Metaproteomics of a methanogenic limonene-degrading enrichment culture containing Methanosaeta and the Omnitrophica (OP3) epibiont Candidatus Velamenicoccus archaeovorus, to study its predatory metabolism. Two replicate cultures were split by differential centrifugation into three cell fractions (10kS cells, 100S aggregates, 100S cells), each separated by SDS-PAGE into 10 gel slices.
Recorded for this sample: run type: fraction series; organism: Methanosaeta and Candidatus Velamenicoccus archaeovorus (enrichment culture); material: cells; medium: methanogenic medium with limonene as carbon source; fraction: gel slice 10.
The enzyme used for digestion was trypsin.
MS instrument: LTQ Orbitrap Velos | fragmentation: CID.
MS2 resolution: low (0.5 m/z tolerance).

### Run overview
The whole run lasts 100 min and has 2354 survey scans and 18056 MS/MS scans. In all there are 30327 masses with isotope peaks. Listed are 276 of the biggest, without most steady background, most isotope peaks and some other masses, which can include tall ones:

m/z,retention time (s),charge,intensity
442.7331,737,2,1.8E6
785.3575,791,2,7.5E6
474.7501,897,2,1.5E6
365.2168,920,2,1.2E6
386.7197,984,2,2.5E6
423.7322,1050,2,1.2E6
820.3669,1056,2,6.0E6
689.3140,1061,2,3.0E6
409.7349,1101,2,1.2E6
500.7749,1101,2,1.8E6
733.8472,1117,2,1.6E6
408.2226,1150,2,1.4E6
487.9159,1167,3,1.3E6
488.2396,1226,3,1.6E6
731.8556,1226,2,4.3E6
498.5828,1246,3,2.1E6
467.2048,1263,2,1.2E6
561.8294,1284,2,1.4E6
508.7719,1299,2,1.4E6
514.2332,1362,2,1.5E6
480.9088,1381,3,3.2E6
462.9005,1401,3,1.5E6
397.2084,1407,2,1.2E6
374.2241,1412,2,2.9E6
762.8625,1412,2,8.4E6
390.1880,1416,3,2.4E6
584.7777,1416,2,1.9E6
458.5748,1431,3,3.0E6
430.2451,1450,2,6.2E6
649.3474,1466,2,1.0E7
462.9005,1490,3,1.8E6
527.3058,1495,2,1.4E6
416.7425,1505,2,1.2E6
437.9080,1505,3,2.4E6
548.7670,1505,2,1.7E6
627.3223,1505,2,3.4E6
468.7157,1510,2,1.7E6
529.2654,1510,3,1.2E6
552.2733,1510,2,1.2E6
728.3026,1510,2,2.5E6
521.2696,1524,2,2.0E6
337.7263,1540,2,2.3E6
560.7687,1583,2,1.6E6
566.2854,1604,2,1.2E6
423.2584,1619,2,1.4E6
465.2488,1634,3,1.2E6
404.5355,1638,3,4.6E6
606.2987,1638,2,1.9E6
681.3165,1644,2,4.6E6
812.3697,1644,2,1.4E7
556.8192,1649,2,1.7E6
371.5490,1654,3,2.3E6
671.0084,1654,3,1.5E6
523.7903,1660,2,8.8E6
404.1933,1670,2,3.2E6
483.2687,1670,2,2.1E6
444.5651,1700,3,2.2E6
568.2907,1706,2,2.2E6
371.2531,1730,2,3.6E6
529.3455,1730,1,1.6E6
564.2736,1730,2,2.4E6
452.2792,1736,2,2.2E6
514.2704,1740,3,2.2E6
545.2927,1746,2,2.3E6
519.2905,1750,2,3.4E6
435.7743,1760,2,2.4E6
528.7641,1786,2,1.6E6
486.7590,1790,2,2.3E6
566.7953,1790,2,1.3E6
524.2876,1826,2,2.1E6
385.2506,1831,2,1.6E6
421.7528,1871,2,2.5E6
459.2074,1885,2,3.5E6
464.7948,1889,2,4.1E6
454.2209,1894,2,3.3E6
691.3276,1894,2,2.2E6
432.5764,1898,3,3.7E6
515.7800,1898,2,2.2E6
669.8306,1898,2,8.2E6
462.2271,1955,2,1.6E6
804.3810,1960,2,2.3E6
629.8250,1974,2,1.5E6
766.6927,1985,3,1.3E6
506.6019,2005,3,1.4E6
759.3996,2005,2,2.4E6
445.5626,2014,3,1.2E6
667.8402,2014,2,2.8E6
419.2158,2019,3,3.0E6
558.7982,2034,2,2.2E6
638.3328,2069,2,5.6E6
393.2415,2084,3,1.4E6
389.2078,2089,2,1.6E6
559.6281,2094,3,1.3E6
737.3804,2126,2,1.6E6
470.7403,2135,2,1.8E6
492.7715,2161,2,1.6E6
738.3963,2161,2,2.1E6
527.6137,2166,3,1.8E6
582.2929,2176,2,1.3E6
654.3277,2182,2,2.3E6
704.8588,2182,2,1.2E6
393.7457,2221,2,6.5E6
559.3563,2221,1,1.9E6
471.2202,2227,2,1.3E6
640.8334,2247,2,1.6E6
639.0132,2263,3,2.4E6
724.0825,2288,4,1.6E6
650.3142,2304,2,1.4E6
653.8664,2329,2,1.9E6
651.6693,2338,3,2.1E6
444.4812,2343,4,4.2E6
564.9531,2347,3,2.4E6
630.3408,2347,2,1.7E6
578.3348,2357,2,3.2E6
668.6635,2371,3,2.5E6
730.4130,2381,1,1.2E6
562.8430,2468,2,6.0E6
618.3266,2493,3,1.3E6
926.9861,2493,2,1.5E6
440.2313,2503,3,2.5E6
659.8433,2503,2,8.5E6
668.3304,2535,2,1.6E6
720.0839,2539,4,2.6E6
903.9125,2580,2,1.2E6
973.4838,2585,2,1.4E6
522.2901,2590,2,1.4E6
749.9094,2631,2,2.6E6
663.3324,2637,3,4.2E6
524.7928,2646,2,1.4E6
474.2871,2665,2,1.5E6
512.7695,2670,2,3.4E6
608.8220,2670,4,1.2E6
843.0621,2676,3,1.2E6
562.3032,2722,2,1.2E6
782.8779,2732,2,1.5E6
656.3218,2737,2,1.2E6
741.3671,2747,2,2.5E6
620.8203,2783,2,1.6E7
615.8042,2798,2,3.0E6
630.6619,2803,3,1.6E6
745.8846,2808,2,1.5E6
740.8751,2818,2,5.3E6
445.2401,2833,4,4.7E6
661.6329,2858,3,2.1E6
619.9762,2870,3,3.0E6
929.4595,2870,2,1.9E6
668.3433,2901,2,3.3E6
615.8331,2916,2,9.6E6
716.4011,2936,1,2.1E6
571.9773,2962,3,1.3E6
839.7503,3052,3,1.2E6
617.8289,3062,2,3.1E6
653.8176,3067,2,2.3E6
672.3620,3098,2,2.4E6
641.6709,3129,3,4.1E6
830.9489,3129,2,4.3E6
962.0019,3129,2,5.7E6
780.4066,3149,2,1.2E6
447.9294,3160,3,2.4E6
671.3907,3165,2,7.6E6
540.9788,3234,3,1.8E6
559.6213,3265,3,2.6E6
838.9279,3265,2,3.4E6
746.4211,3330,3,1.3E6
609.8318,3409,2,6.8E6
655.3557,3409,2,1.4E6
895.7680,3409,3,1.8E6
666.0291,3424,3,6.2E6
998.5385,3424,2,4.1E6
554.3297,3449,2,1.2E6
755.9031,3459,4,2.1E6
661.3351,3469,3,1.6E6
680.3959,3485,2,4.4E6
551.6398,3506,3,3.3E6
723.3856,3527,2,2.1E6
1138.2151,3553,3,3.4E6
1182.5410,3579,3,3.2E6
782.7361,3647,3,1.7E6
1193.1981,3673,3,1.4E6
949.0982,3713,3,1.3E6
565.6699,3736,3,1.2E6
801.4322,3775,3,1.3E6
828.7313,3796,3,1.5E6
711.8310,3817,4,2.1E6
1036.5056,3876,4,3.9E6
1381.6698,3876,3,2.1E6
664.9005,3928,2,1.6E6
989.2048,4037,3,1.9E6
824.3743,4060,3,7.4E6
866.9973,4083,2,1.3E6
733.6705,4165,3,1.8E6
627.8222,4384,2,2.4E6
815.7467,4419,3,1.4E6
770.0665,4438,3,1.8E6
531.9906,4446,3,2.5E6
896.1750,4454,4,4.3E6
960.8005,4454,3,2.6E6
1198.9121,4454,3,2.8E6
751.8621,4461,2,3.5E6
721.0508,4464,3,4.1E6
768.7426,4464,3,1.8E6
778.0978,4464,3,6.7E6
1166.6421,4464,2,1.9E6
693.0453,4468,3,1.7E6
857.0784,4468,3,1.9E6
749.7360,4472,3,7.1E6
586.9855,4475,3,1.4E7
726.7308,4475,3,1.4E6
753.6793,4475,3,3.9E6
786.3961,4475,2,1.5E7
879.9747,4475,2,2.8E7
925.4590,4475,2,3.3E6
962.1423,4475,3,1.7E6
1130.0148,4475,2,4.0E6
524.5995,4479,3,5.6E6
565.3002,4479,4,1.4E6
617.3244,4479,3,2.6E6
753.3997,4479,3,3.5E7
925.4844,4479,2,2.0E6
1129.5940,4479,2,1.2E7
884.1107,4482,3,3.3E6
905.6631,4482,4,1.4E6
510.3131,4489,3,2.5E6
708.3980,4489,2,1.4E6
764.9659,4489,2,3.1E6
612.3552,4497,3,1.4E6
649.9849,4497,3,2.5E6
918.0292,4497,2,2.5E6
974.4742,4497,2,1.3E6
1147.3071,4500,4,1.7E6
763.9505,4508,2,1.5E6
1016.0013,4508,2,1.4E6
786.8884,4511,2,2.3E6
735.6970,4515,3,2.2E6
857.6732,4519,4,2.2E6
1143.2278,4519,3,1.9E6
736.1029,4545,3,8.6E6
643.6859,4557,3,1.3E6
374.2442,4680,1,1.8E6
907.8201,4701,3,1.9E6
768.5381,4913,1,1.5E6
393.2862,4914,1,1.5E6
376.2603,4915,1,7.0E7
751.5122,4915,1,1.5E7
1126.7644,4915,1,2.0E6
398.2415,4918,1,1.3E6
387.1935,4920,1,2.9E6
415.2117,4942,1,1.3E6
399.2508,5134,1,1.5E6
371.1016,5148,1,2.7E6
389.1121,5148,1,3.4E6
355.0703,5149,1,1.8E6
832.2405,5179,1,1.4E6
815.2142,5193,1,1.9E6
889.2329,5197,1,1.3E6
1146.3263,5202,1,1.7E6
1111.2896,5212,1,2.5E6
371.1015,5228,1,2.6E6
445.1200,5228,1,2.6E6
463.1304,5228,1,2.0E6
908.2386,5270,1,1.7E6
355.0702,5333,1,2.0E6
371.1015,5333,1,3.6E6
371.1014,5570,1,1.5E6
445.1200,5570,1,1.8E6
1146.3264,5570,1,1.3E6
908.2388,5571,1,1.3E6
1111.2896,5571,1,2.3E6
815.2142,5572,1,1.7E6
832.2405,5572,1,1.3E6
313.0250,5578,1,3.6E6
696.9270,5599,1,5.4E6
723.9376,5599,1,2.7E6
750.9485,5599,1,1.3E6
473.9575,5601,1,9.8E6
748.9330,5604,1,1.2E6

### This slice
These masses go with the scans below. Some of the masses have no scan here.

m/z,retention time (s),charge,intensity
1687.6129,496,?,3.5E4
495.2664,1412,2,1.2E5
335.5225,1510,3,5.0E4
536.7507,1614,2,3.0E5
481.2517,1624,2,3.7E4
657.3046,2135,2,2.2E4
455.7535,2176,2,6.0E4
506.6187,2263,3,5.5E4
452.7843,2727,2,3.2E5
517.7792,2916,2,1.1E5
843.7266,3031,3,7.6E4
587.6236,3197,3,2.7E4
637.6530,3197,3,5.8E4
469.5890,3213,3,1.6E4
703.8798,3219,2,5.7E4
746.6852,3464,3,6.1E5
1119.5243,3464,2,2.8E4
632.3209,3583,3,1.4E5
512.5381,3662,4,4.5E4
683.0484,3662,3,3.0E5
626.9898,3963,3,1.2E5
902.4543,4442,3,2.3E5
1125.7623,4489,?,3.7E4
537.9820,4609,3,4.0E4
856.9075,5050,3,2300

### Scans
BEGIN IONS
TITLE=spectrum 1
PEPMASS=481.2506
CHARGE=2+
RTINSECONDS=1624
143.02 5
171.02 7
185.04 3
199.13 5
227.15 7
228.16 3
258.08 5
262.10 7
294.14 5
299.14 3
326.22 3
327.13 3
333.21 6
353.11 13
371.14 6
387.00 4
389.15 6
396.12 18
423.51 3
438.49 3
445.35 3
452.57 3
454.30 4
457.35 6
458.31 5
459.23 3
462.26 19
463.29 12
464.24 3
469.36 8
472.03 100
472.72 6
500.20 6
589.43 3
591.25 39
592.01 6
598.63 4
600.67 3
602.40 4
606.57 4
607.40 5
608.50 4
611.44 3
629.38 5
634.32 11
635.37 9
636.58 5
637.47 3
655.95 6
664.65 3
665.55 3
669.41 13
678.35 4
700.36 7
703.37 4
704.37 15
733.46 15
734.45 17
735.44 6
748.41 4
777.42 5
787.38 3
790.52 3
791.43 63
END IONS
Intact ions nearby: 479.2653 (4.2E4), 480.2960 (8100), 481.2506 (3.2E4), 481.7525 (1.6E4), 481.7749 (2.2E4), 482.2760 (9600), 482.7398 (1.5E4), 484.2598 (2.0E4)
Ions assigned:
mz,ion
262.10,y2
333.21,y3
462.26,y4
591.25,y5
704.37,y6
791.43,y7
396.12,y7 2+
171.02,b2
258.08,b3
371.14,b4
500.20,b5
629.38,b6
700.36,b7
787.38,b8
143.02,a2
353.11,y6 2+ or b4-H2O
472.03,prec-H2O 2+
Proposed peptides:
* GISLEEASR	very strong, 99%

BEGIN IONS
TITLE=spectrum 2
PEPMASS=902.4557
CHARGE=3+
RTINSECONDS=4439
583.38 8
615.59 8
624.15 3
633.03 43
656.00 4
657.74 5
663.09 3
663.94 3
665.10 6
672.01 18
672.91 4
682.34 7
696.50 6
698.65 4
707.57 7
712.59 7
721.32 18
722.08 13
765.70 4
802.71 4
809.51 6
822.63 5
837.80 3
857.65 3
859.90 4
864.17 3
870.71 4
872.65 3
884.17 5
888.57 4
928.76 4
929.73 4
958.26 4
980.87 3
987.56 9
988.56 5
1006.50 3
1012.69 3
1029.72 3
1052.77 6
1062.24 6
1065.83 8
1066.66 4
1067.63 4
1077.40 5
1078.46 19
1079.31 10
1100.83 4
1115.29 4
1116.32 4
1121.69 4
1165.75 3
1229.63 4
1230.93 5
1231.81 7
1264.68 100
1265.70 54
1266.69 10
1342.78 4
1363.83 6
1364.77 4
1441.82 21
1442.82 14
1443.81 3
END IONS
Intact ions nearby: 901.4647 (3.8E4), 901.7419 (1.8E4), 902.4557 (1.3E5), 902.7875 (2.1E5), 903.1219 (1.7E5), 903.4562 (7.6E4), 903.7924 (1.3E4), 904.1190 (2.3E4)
Ions assigned:
mz,ion
583.38,y5
696.50,y6
809.51,y7
1264.68,y11
633.03,y11 2+
1363.83,y12
888.57,b8
987.56,b9
1229.63,b11
1342.78,b12
672.01,b12 2+
1441.82,b13
721.32,b13 2+
1062.24,b19 2+
988.56,b9 isotope
1265.70,y11 isotope
1364.77,y12 isotope
1442.82,b13 isotope
Proposed peptides:
* MDKVADDLVNQLVPDNELLSSYAR	very strong, 99%

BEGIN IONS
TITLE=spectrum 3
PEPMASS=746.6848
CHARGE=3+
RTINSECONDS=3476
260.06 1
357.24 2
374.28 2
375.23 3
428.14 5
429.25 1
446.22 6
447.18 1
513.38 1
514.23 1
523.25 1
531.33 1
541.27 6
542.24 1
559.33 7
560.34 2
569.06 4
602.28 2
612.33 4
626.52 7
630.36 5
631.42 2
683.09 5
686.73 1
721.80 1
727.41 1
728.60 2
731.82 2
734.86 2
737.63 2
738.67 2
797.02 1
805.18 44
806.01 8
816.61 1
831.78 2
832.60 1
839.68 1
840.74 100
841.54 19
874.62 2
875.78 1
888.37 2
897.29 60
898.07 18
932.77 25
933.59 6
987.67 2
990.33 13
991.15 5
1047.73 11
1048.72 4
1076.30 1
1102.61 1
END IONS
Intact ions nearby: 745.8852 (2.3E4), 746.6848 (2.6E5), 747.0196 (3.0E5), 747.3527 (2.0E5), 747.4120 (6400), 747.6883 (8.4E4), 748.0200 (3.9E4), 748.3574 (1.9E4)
Ions assigned:
mz,ion
569.06,y9 2+
626.52,y10 2+
683.09,y11 2+
805.18,y13 2+
840.74,y14 2+
897.29,y15 2+
932.77,y16 2+
990.33,y17 2+
1047.73,y18 2+
375.23,b4
446.22,b5
559.33,b6
630.36,b7
428.14,b5-H2O
541.27,b6-H2O
612.33,b7-H2O
429.25,b5-H2O isotope
447.18,b5 isotope
542.24,b6-H2O isotope
560.34,b6 isotope
631.42,b7 isotope
Proposed peptides:
* SGDDALADEIDDQYKIDINK	very strong, 99%

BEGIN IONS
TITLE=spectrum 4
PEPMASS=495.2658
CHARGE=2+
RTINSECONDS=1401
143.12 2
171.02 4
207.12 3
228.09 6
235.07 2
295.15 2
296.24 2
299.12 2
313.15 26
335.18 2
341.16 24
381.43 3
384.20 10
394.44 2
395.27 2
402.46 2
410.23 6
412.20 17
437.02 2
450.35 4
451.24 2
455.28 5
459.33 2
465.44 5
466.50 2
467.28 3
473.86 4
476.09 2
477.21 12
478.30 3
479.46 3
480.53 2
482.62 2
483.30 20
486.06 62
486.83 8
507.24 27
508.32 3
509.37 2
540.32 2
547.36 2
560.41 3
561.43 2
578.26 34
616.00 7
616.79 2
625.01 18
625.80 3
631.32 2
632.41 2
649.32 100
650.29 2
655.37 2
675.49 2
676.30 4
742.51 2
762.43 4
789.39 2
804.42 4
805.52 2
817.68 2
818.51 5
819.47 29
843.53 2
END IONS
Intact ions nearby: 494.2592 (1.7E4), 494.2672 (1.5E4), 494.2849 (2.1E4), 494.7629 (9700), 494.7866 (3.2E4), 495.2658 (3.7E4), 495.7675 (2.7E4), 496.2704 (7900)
Ions assigned:
mz,ion
335.18,y3
450.35,y4
507.24,y5
578.26,y6
649.32,y7
762.43,y8
819.47,y9
410.23,y9 2+
171.02,b2
228.09,b3
341.16,b4
412.20,b5
483.30,b6
540.32,b7
655.37,b8
631.32,y7-H2O
143.12,a2
313.15,a4
384.20,a5
455.28,a6
486.06,prec-H2O 2+
508.32,y5 isotope
650.29,y7 isotope
Proposed peptides:
* GLGIAAGDTSK	very strong, 99%

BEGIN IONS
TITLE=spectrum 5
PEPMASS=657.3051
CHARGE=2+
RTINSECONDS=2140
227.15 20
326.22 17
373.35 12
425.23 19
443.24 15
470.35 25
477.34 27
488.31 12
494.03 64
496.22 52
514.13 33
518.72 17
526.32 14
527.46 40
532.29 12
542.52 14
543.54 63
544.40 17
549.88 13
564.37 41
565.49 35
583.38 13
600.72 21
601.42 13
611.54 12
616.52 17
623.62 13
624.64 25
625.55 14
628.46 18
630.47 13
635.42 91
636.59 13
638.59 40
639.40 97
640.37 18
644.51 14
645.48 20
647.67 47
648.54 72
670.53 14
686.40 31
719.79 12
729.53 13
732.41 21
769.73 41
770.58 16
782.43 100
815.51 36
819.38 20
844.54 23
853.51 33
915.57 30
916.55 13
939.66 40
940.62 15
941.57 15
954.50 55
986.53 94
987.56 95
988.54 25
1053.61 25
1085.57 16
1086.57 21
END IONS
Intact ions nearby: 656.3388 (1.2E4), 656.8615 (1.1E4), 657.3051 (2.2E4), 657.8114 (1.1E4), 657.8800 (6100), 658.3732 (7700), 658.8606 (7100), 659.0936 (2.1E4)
Ions assigned:
mz,ion
477.34,y5
564.37,y6
635.42,y7
782.43,y8
853.51,y9
954.50,y10
1053.61,y11
527.46,y11 2+
532.29,b5
443.24,b4-H2O
732.41,b7-H2O
819.38,b8-H2O
648.54,prec-H2O 2+
636.59,y7 isotope
Proposed peptides:
* EMVTAFASGDSAK	very strong, 99%

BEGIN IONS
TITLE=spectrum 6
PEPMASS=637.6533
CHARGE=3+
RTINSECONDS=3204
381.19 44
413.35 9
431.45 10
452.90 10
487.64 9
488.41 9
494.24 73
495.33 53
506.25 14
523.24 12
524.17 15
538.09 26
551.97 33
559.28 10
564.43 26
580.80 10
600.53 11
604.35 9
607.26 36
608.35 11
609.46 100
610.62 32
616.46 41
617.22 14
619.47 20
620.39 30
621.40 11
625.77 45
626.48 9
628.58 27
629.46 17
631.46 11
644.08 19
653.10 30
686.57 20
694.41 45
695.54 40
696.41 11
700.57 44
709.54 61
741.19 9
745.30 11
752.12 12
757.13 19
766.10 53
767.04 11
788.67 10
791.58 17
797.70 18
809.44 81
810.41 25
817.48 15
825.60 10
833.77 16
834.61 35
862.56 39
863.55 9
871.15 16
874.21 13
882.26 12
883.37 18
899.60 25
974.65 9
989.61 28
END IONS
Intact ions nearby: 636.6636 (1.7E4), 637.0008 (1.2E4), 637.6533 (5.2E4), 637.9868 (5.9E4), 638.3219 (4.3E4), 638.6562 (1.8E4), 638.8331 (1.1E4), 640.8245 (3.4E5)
Ions assigned:
mz,ion
381.19,y3
494.24,y4
607.26,y5
694.41,y6
809.44,y7
797.70,y14 2+
871.15,y15 2+
899.60,y16 2+
559.28,b5
817.48,b7
551.97,b10 2+
609.46,b11 2+
653.10,b12 2+
709.54,b13 2+
766.10,b14 2+
608.35,y5 isotope
810.41,y7 isotope
Proposed peptides:
* LGM(ox)LKEEGDLDSILSM(ox)K	very strong, 99%

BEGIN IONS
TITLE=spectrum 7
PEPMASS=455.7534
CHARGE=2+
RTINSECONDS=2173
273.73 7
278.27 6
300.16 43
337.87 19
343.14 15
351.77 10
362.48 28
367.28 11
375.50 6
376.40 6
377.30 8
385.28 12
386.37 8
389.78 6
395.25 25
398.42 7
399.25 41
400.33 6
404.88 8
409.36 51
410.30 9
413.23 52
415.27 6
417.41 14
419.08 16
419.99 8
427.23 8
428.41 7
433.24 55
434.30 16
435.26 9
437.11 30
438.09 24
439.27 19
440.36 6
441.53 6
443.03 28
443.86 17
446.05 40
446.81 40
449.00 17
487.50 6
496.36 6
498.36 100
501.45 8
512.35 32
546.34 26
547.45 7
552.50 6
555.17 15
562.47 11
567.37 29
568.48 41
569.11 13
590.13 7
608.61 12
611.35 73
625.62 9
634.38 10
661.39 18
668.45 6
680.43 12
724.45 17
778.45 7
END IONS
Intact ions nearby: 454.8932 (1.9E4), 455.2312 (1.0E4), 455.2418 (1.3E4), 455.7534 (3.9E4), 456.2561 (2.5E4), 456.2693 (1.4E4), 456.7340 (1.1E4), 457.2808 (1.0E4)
Ions assigned:
mz,ion
399.25,y4
498.36,y5
611.35,y6
724.45,y7
413.23,b4
512.35,b5
668.45,b7
395.25,b4-H2O
385.28,a4
300.16,y3 or b3
446.81,prec-H2O 2+
400.33,y4 isotope
Proposed peptides:
* ADLIVVGSH	very strong, 99%

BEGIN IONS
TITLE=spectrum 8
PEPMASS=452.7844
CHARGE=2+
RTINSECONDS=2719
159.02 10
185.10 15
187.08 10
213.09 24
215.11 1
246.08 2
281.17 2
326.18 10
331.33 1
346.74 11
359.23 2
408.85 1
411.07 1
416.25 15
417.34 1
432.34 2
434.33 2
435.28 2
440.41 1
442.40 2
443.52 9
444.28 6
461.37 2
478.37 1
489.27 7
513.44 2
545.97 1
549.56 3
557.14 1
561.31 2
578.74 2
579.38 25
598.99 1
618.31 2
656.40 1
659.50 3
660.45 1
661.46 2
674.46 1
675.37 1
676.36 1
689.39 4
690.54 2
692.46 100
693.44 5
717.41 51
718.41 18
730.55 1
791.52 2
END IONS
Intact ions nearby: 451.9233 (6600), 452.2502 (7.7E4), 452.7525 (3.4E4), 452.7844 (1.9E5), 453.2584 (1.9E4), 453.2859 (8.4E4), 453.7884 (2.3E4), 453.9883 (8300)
Ions assigned:
mz,ion
416.25,y4
579.38,y5
692.46,y6
346.74,y6 2+
213.09,b2
326.18,b3
489.27,b4
659.50,b6
561.31,y5-H2O
185.10,a2
461.37,a4
443.52,prec-H2O 2+
417.34,y4 isotope
660.45,b6 isotope
693.44,y6 isotope
Proposed peptides:
* LVLYGLAR	very strong, 99%

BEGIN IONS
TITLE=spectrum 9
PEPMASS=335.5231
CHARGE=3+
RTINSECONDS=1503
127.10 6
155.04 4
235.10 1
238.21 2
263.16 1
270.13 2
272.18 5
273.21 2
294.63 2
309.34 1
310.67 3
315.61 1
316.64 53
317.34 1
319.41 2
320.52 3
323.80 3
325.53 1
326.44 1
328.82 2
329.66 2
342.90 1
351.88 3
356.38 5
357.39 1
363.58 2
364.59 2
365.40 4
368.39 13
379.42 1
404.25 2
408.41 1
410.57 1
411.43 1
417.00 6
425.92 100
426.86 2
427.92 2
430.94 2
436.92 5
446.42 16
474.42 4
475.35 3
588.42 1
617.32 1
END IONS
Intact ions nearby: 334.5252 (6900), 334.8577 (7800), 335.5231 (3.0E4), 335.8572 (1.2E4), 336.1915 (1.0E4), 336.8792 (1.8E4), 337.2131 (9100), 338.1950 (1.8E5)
Ions assigned:
mz,ion
404.25,y3
294.63,y5 2+
368.39,y6 2+
425.92,y7 2+
474.42,y8 2+
316.64,y8 3+
155.04,b2
270.13,b3
351.88,b7 2+
127.10,a2
Proposed peptides:
* GPDFLATKR	very strong, 99%

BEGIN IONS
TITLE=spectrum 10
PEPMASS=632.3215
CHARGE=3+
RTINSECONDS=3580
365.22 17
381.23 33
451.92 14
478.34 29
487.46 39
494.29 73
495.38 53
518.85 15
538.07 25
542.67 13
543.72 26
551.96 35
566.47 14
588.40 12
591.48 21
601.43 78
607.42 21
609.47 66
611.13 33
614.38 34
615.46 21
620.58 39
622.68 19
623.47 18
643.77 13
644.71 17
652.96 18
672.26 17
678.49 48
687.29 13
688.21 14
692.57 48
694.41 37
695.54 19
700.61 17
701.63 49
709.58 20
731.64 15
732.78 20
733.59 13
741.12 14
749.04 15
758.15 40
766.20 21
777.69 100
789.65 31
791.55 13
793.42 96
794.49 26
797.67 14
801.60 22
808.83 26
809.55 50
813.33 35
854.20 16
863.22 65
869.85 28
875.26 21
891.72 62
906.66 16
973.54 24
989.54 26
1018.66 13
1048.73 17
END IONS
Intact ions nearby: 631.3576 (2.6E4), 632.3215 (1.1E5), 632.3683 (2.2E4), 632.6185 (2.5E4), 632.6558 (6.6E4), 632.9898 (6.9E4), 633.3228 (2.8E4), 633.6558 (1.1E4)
Compared with scan 6, this peptide measures about 16.00 Da lighter. Shared peaks include scan 6's y3, y4, y5, y6, y7 and y14 2+. Moved by the same mass, divided by the ion's charge: that scan's b10 2+ to 543.72, b11 2+ to 601.43, b13 2+ to 701.63, b14 2+ to 758.15, y15 2+ to 863.22.
Ions assigned:
mz,ion
381.23,y3
494.29,y4
607.42,y5
694.41,y6
809.55,y7
741.12,y13 2+
797.67,y14 2+
863.22,y15 2+
891.72,y16 2+
672.26,b6
973.54,b9
487.46,b9 2+
543.72,b10 2+
601.43,b11 2+
701.63,b13 2+
758.15,b14 2+
875.26,b16 2+
801.60,b15 2+ or b7
695.54,y6 isotope
Proposed peptides:
* LGMLKEEGDLDSILSM(ox)K	weak, 55%
* LGM(ox)LKEEGDLDSILSMK	weak, 40%

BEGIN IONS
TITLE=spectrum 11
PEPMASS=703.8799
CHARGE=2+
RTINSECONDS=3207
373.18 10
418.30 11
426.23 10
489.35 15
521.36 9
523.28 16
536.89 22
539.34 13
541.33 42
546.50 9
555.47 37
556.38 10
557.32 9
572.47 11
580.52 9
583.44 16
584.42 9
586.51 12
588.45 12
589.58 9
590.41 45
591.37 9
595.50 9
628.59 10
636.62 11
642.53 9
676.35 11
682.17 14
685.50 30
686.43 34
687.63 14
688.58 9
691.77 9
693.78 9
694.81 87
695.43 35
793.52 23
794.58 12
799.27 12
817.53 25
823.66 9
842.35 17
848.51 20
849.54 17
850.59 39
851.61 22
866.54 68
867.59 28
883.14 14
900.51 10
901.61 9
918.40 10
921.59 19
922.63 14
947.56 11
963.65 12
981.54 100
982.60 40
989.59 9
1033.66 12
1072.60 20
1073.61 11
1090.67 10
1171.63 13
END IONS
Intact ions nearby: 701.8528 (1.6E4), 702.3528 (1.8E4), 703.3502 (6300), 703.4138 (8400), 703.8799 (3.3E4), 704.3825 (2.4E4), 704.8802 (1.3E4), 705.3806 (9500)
Ions assigned:
mz,ion
418.30,y4
489.35,y5
590.41,y6
866.54,y8
981.54,y9
555.47,y10 2+
426.23,b4
541.33,b5
817.53,b7
989.59,b9
1090.67,b10
685.50,y7-H2O
848.51,y8-H2O
523.28,b5-H2O
900.51,b8-H2O
1072.60,b10-H2O
1171.63,b11-H2O
686.43,b6-H2O or y7-NH3
694.81,prec-H2O 2+
591.37,y6 isotope
867.59,y8 isotope
982.60,y9 isotope
1073.61,b10-H2O isotope
Proposed peptides:
* (pyro)-QSVKDYLTATVAK	very strong, 99%

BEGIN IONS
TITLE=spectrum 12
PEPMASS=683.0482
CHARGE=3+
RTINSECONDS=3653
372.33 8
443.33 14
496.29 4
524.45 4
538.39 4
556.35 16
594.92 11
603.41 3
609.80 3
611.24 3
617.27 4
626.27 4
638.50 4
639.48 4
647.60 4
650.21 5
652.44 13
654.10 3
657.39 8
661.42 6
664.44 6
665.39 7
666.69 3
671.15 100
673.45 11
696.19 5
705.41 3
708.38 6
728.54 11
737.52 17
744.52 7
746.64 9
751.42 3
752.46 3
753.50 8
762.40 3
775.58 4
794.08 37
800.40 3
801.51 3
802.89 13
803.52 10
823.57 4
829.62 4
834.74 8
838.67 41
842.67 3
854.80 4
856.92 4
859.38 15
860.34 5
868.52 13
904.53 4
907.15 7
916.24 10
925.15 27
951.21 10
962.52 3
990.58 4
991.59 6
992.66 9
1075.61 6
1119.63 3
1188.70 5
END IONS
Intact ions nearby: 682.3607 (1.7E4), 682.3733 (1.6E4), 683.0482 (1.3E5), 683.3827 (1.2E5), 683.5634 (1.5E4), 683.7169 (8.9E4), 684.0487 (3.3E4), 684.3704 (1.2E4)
Ions assigned:
mz,ion
372.33,y3
443.33,y4
556.35,y5
657.39,y6
859.38,y8
753.50,y13 2+
868.52,y15 2+
925.15,y16 2+
705.41,b6
962.52,b8
1075.61,b9
1188.70,b10
594.92,b10 2+
652.44,b11 2+
746.64,b13 2+
802.89,b14 2+
838.67,b15 2+
951.21,b17 2+
916.24,y16-H2O 2+
737.52,b13-H2O 2+
794.08,b14-H2O 2+
860.34,y8 isotope
Proposed peptides:
* VVITEYKELIDSTIAPQK	very strong, 99%

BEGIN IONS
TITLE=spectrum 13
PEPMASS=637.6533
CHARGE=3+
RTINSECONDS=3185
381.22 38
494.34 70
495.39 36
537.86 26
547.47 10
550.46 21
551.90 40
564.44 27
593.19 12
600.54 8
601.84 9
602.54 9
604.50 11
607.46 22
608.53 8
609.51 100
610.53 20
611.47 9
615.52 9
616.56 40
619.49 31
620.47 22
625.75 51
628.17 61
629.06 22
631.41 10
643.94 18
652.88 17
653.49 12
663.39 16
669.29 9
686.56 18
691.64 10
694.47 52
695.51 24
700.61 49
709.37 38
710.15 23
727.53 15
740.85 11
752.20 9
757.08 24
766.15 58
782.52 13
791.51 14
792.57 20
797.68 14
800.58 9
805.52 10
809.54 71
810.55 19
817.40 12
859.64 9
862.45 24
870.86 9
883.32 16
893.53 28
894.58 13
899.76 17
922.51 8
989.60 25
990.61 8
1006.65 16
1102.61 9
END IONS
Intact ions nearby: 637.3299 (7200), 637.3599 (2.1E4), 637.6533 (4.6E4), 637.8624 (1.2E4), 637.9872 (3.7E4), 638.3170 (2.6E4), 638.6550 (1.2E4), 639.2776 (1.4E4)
The same precursor as scan 6 and at about the same time. The peaks in common include scan 6's b14 2+, y3, y4, y5, y6, y7, y14 2+ and y16 2+.
Ions assigned:
mz,ion
381.22,y3
494.34,y4
607.46,y5
694.47,y6
809.54,y7
922.51,y8
797.68,y14 2+
899.76,y16 2+
989.60,b9
1102.61,b10
551.90,b10 2+
609.51,b11 2+
652.88,b12 2+
709.37,b13 2+
766.15,b14 2+
791.51,y7-H2O
700.61,b13-H2O 2+
757.08,b14-H2O 2+
608.53,y5 isotope
695.51,y6 isotope
810.55,y7 isotope
990.61,b9 isotope
Proposed peptides:
* LGM(ox)LKEEGDLDSILSM(ox)K	very strong, 99%

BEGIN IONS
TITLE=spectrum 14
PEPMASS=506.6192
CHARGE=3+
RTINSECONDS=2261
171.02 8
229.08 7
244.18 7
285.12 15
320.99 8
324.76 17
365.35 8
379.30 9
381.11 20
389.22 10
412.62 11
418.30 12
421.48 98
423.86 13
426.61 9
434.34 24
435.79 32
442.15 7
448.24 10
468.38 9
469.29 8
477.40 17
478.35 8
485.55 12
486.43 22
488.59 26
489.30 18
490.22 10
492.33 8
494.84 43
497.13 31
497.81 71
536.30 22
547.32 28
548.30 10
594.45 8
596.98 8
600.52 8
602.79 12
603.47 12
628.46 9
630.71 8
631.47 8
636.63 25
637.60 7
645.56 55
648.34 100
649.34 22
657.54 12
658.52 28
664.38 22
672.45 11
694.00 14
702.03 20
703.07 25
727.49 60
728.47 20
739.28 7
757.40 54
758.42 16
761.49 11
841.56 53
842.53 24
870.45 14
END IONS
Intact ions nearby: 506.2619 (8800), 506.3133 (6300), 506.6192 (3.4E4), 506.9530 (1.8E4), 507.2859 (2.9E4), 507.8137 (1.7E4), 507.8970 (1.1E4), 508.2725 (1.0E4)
Ions assigned:
mz,ion
434.34,y4
547.32,y5
648.34,y6
761.49,y7
645.56,y12 2+
703.07,y13 2+
229.08,b2
757.40,b7
379.30,b7 2+
870.45,b8
435.79,b8 2+
600.52,b11 2+
477.40,b9-H2O 2+
486.43,b9 2+ or y9-H2O 2+
548.30,y5 isotope
649.34,y6 isotope
758.42,b7 isotope
Proposed peptides:
* LDTKAEVITIDATK	very strong, 99%

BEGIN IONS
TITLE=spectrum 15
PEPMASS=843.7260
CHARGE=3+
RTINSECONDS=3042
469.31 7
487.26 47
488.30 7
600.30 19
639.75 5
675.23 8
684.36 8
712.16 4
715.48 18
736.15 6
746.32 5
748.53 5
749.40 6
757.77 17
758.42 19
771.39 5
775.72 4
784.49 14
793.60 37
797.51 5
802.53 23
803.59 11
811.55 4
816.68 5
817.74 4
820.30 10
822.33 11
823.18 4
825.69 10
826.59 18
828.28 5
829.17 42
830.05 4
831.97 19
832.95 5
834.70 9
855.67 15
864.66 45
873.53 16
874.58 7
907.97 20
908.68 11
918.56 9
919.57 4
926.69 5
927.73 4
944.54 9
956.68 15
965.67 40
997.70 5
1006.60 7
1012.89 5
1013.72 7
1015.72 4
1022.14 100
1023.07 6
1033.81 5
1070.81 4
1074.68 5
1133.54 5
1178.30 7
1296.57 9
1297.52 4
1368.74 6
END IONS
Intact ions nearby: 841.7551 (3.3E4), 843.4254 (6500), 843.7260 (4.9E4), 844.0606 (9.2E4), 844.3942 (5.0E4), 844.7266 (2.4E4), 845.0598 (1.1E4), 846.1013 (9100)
Ions assigned: no ion series assigned
Proposed peptides: unknown

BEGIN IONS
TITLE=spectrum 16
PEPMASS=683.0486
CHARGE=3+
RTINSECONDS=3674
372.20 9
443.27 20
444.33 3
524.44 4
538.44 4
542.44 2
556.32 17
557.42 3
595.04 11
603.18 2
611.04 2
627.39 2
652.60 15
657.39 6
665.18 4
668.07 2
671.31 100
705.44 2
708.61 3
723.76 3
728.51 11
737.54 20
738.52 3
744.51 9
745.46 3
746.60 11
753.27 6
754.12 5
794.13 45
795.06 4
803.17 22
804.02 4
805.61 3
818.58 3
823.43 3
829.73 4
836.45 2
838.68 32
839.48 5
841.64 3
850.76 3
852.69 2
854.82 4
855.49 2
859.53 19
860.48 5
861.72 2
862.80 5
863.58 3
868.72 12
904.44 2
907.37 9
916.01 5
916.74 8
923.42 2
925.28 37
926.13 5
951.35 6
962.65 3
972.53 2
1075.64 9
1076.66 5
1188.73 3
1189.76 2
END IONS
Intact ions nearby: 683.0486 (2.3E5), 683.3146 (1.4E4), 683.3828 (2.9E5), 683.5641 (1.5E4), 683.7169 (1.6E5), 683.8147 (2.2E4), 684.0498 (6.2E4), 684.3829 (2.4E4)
Same precursor as scan 12 and at about the same time. Recurring here: that scan's b15 2+, y3, y4, y5, y6, y8, y15 2+ and y16 2+.
Ions assigned:
mz,ion
372.20,y3
443.27,y4
556.32,y5
657.39,y6
744.51,y7
859.53,y8
972.53,y9
868.72,y15 2+
925.28,y16 2+
542.44,b5
705.44,b6
962.65,b8
1075.64,b9
1188.73,b10
595.04,b10 2+
652.60,b11 2+
746.60,b13 2+
803.17,b14 2+
838.68,b15 2+
737.54,b13-H2O 2+
794.13,b14-H2O 2+
444.33,y4 isotope
557.42,y5 isotope
745.46,y7 isotope
860.48,y8 isotope
1076.66,b9 isotope
1189.76,b10 isotope
Proposed peptides:
* VVITEYKELIDSTIAPQK	very strong, 99%

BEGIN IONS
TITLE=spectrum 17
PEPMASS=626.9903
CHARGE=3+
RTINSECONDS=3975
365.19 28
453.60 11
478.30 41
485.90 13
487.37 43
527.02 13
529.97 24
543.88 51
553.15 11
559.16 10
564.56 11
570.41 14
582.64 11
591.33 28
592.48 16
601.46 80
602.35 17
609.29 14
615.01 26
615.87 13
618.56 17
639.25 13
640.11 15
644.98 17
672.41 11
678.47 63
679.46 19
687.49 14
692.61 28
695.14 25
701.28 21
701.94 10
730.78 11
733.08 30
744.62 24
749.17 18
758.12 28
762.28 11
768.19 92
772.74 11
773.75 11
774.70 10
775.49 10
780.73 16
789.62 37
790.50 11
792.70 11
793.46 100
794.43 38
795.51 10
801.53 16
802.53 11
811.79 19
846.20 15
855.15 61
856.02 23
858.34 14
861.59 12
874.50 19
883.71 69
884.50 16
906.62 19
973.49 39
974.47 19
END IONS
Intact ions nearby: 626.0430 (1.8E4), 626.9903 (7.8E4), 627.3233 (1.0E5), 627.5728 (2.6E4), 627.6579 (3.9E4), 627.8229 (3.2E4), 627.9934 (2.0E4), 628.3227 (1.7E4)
Ions assigned:
mz,ion
365.19,y3
478.30,y4
591.33,y5
678.47,y6
793.46,y7
906.62,y8
733.08,y13 2+
789.62,y14 2+
855.15,y15 2+
883.71,y16 2+
672.41,b6
973.49,b9
487.37,b9 2+
543.88,b10 2+
601.46,b11 2+
644.98,b12 2+
701.28,b13 2+
758.12,b14 2+
801.53,b7 or b15 2+
679.46,y6 isotope
794.43,y7 isotope
974.47,b9 isotope
Proposed peptides:
* LGMLKEEGDLDSILSMK	very strong, 99%

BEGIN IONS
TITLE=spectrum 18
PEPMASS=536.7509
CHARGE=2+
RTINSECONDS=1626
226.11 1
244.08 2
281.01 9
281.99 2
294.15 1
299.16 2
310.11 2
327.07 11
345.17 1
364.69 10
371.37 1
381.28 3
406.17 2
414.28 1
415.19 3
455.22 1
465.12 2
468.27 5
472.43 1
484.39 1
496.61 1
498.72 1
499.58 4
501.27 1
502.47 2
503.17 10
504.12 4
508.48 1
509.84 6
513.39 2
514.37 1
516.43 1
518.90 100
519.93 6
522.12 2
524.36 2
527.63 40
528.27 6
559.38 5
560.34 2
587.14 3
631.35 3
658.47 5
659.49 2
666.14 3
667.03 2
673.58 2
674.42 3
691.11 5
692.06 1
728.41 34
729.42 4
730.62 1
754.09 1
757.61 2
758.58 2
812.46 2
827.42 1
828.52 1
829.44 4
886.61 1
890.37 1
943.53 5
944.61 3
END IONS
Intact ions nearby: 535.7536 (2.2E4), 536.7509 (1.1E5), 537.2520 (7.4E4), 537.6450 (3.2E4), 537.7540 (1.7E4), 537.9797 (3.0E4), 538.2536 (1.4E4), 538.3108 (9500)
Ions assigned:
mz,ion
381.28,y3
468.27,y4
631.35,y5
728.41,y6
364.69,y6 2+
829.44,y7
415.19,y7 2+
943.53,y8
327.07,b3-H2O
674.42,b6-H2O
527.63,prec-H2O 2+
729.42,y6 isotope
944.61,y8 isotope
Proposed peptides:
* ENTPYSSFK	very strong, 99%

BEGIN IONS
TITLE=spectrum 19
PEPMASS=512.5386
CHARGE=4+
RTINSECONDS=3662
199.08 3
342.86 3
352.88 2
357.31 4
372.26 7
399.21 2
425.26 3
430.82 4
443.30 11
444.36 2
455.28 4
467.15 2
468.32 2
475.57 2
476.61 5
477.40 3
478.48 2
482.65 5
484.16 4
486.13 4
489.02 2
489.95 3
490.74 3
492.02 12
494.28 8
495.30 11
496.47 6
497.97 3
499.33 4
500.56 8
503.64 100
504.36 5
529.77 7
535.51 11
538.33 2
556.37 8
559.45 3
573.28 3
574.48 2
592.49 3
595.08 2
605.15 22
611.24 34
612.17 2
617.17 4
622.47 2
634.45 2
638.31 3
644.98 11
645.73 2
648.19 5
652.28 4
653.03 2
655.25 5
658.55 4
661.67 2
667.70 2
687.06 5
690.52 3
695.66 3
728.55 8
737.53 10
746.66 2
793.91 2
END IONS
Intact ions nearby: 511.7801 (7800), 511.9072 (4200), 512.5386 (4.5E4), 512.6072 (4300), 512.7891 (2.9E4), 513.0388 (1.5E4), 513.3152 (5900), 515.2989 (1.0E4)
Same neutral mass as scan 16, at another charge and at about the same time. The peaks in common include scan 16's y3, y4 and y5.
Ions assigned:
mz,ion
372.26,y3
443.30,y4
556.37,y5
199.08,b2
611.24,y16-H2O 3+
737.53,b13-H2O 2+
444.36,y4 isotope
Proposed peptides:
* VVITEYKELIDSTIAPQK	strong, 90%

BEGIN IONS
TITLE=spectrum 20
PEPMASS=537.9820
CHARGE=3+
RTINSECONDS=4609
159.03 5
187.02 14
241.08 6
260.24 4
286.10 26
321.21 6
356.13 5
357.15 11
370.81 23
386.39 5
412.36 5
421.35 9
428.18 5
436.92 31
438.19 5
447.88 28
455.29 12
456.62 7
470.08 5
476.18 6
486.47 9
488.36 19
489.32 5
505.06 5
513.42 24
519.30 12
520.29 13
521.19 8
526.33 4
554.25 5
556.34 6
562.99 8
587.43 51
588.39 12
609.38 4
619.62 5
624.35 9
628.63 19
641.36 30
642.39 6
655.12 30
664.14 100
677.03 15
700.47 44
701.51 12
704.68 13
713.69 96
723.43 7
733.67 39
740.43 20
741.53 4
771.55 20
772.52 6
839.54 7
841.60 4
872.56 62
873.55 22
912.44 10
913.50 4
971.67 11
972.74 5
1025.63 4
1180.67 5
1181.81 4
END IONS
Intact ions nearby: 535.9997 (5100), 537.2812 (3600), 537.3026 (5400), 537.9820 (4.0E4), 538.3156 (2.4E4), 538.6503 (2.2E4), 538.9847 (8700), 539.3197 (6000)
Ions assigned:
mz,ion
260.24,y2
628.63,y11 2+
356.13,b3
526.33,b5
520.29,b9 2+
677.03,b12 2+
733.67,b13 2+
Proposed peptides:
* EILAVQEQKAELLK	weak, 60%

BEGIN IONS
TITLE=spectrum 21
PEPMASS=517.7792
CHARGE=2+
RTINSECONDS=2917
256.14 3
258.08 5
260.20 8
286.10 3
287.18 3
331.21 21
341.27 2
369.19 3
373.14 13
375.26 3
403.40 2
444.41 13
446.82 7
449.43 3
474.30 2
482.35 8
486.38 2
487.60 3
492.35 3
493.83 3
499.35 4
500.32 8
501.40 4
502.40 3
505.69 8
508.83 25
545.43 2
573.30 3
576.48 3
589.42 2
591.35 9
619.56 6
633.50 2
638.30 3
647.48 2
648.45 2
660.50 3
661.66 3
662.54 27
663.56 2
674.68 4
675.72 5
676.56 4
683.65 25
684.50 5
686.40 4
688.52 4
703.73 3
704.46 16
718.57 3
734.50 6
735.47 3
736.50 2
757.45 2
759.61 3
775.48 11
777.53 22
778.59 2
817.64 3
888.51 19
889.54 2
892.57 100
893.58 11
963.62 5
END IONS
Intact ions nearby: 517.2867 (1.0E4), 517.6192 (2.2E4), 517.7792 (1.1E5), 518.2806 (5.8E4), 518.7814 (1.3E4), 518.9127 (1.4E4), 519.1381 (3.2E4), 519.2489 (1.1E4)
Ions assigned:
mz,ion
260.20,y2
331.21,y3
444.41,y4
662.54,y6
777.53,y7
892.57,y8
963.62,y9
373.14,b4
591.35,b6
704.46,b7
775.48,b8
888.51,b9
759.61,y7-H2O
573.30,b6-H2O
686.40,b7-H2O
757.45,b8-H2O
508.83,prec-H2O 2+
663.56,y6 isotope
778.59,y7 isotope
889.54,b9 isotope
893.58,y8 isotope
Proposed peptides:
* AADDFALALK	very strong, 99%

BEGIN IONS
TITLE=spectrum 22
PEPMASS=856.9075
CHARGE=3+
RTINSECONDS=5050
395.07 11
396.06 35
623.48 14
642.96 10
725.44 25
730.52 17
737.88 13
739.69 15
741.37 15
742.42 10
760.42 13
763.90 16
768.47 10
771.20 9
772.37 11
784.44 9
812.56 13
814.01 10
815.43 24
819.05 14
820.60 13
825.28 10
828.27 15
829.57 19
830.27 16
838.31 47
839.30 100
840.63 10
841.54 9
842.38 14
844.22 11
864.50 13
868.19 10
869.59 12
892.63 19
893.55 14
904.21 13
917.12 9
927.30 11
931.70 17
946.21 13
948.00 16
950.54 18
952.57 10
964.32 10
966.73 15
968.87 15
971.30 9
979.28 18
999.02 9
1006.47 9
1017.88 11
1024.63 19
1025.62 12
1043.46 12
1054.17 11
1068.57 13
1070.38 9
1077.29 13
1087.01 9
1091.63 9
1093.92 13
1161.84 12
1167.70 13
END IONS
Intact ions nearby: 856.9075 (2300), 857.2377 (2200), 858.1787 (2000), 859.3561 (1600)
Ions assigned: no ion series assigned
Proposed peptides: unknown

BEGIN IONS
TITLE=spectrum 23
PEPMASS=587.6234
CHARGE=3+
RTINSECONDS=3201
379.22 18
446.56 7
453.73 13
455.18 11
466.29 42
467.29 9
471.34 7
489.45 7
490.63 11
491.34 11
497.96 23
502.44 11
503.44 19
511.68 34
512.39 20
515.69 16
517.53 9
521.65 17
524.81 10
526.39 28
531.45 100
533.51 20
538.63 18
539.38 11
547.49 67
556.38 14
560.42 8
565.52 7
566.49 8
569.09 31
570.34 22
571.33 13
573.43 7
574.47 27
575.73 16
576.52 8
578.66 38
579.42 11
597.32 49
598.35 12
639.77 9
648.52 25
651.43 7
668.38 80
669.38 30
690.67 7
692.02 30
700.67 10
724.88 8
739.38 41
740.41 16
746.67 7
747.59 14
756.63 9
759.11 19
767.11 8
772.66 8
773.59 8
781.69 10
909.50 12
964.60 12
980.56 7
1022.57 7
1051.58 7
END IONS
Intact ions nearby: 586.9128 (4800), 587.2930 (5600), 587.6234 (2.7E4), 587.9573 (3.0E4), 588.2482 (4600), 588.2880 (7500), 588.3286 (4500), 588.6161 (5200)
Ions assigned:
mz,ion
379.22,y3
466.29,y4
597.32,y5
668.38,y6
739.38,y7
759.11,y14 2+
909.50,b8
455.18,b8 2+
1022.57,b9
511.68,b9 2+
547.49,b10 2+
648.52,b12 2+
692.02,b13 2+
531.45,y10-H2O 2+
467.29,y4 isotope
598.35,y5 isotope
669.38,y6 isotope
740.41,y7 isotope
Proposed peptides:
* LMGEHNINIAAMSFGR	strong, 90%

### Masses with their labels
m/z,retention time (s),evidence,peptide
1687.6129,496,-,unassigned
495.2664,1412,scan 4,GLGIAAGDTSK
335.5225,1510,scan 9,GPDFLATKR
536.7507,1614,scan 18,ENTPYSSFK
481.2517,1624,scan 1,GISLEEASR
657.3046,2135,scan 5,EMVTAFASGDSAK
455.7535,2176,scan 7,ADLIVVGSH
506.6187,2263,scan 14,LDTKAEVITIDATK
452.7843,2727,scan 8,LVLYGLAR
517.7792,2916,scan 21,AADDFALALK
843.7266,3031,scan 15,unassigned
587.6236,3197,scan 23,LMGEHNINIAAMSFGR
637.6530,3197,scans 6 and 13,LGM(ox)LKEEGDLDSILSM(ox)K
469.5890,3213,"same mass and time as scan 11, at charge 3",(pyro)-QSVKDYLTATVAK
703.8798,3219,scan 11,(pyro)-QSVKDYLTATVAK
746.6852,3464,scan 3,SGDDALADEIDDQYKIDINK
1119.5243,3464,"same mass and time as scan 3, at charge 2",SGDDALADEIDDQYKIDINK
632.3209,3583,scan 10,LGMLKEEGDLDSILSM(ox)K (site uncertain)
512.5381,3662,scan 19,VVITEYKELIDSTIAPQK
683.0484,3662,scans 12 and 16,VVITEYKELIDSTIAPQK
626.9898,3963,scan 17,LGMLKEEGDLDSILSMK
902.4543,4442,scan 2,MDKVADDLVNQLVPDNELLSSYAR
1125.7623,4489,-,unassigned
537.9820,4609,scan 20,EILAVQEQKAELLK (uncertain)
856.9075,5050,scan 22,unassigned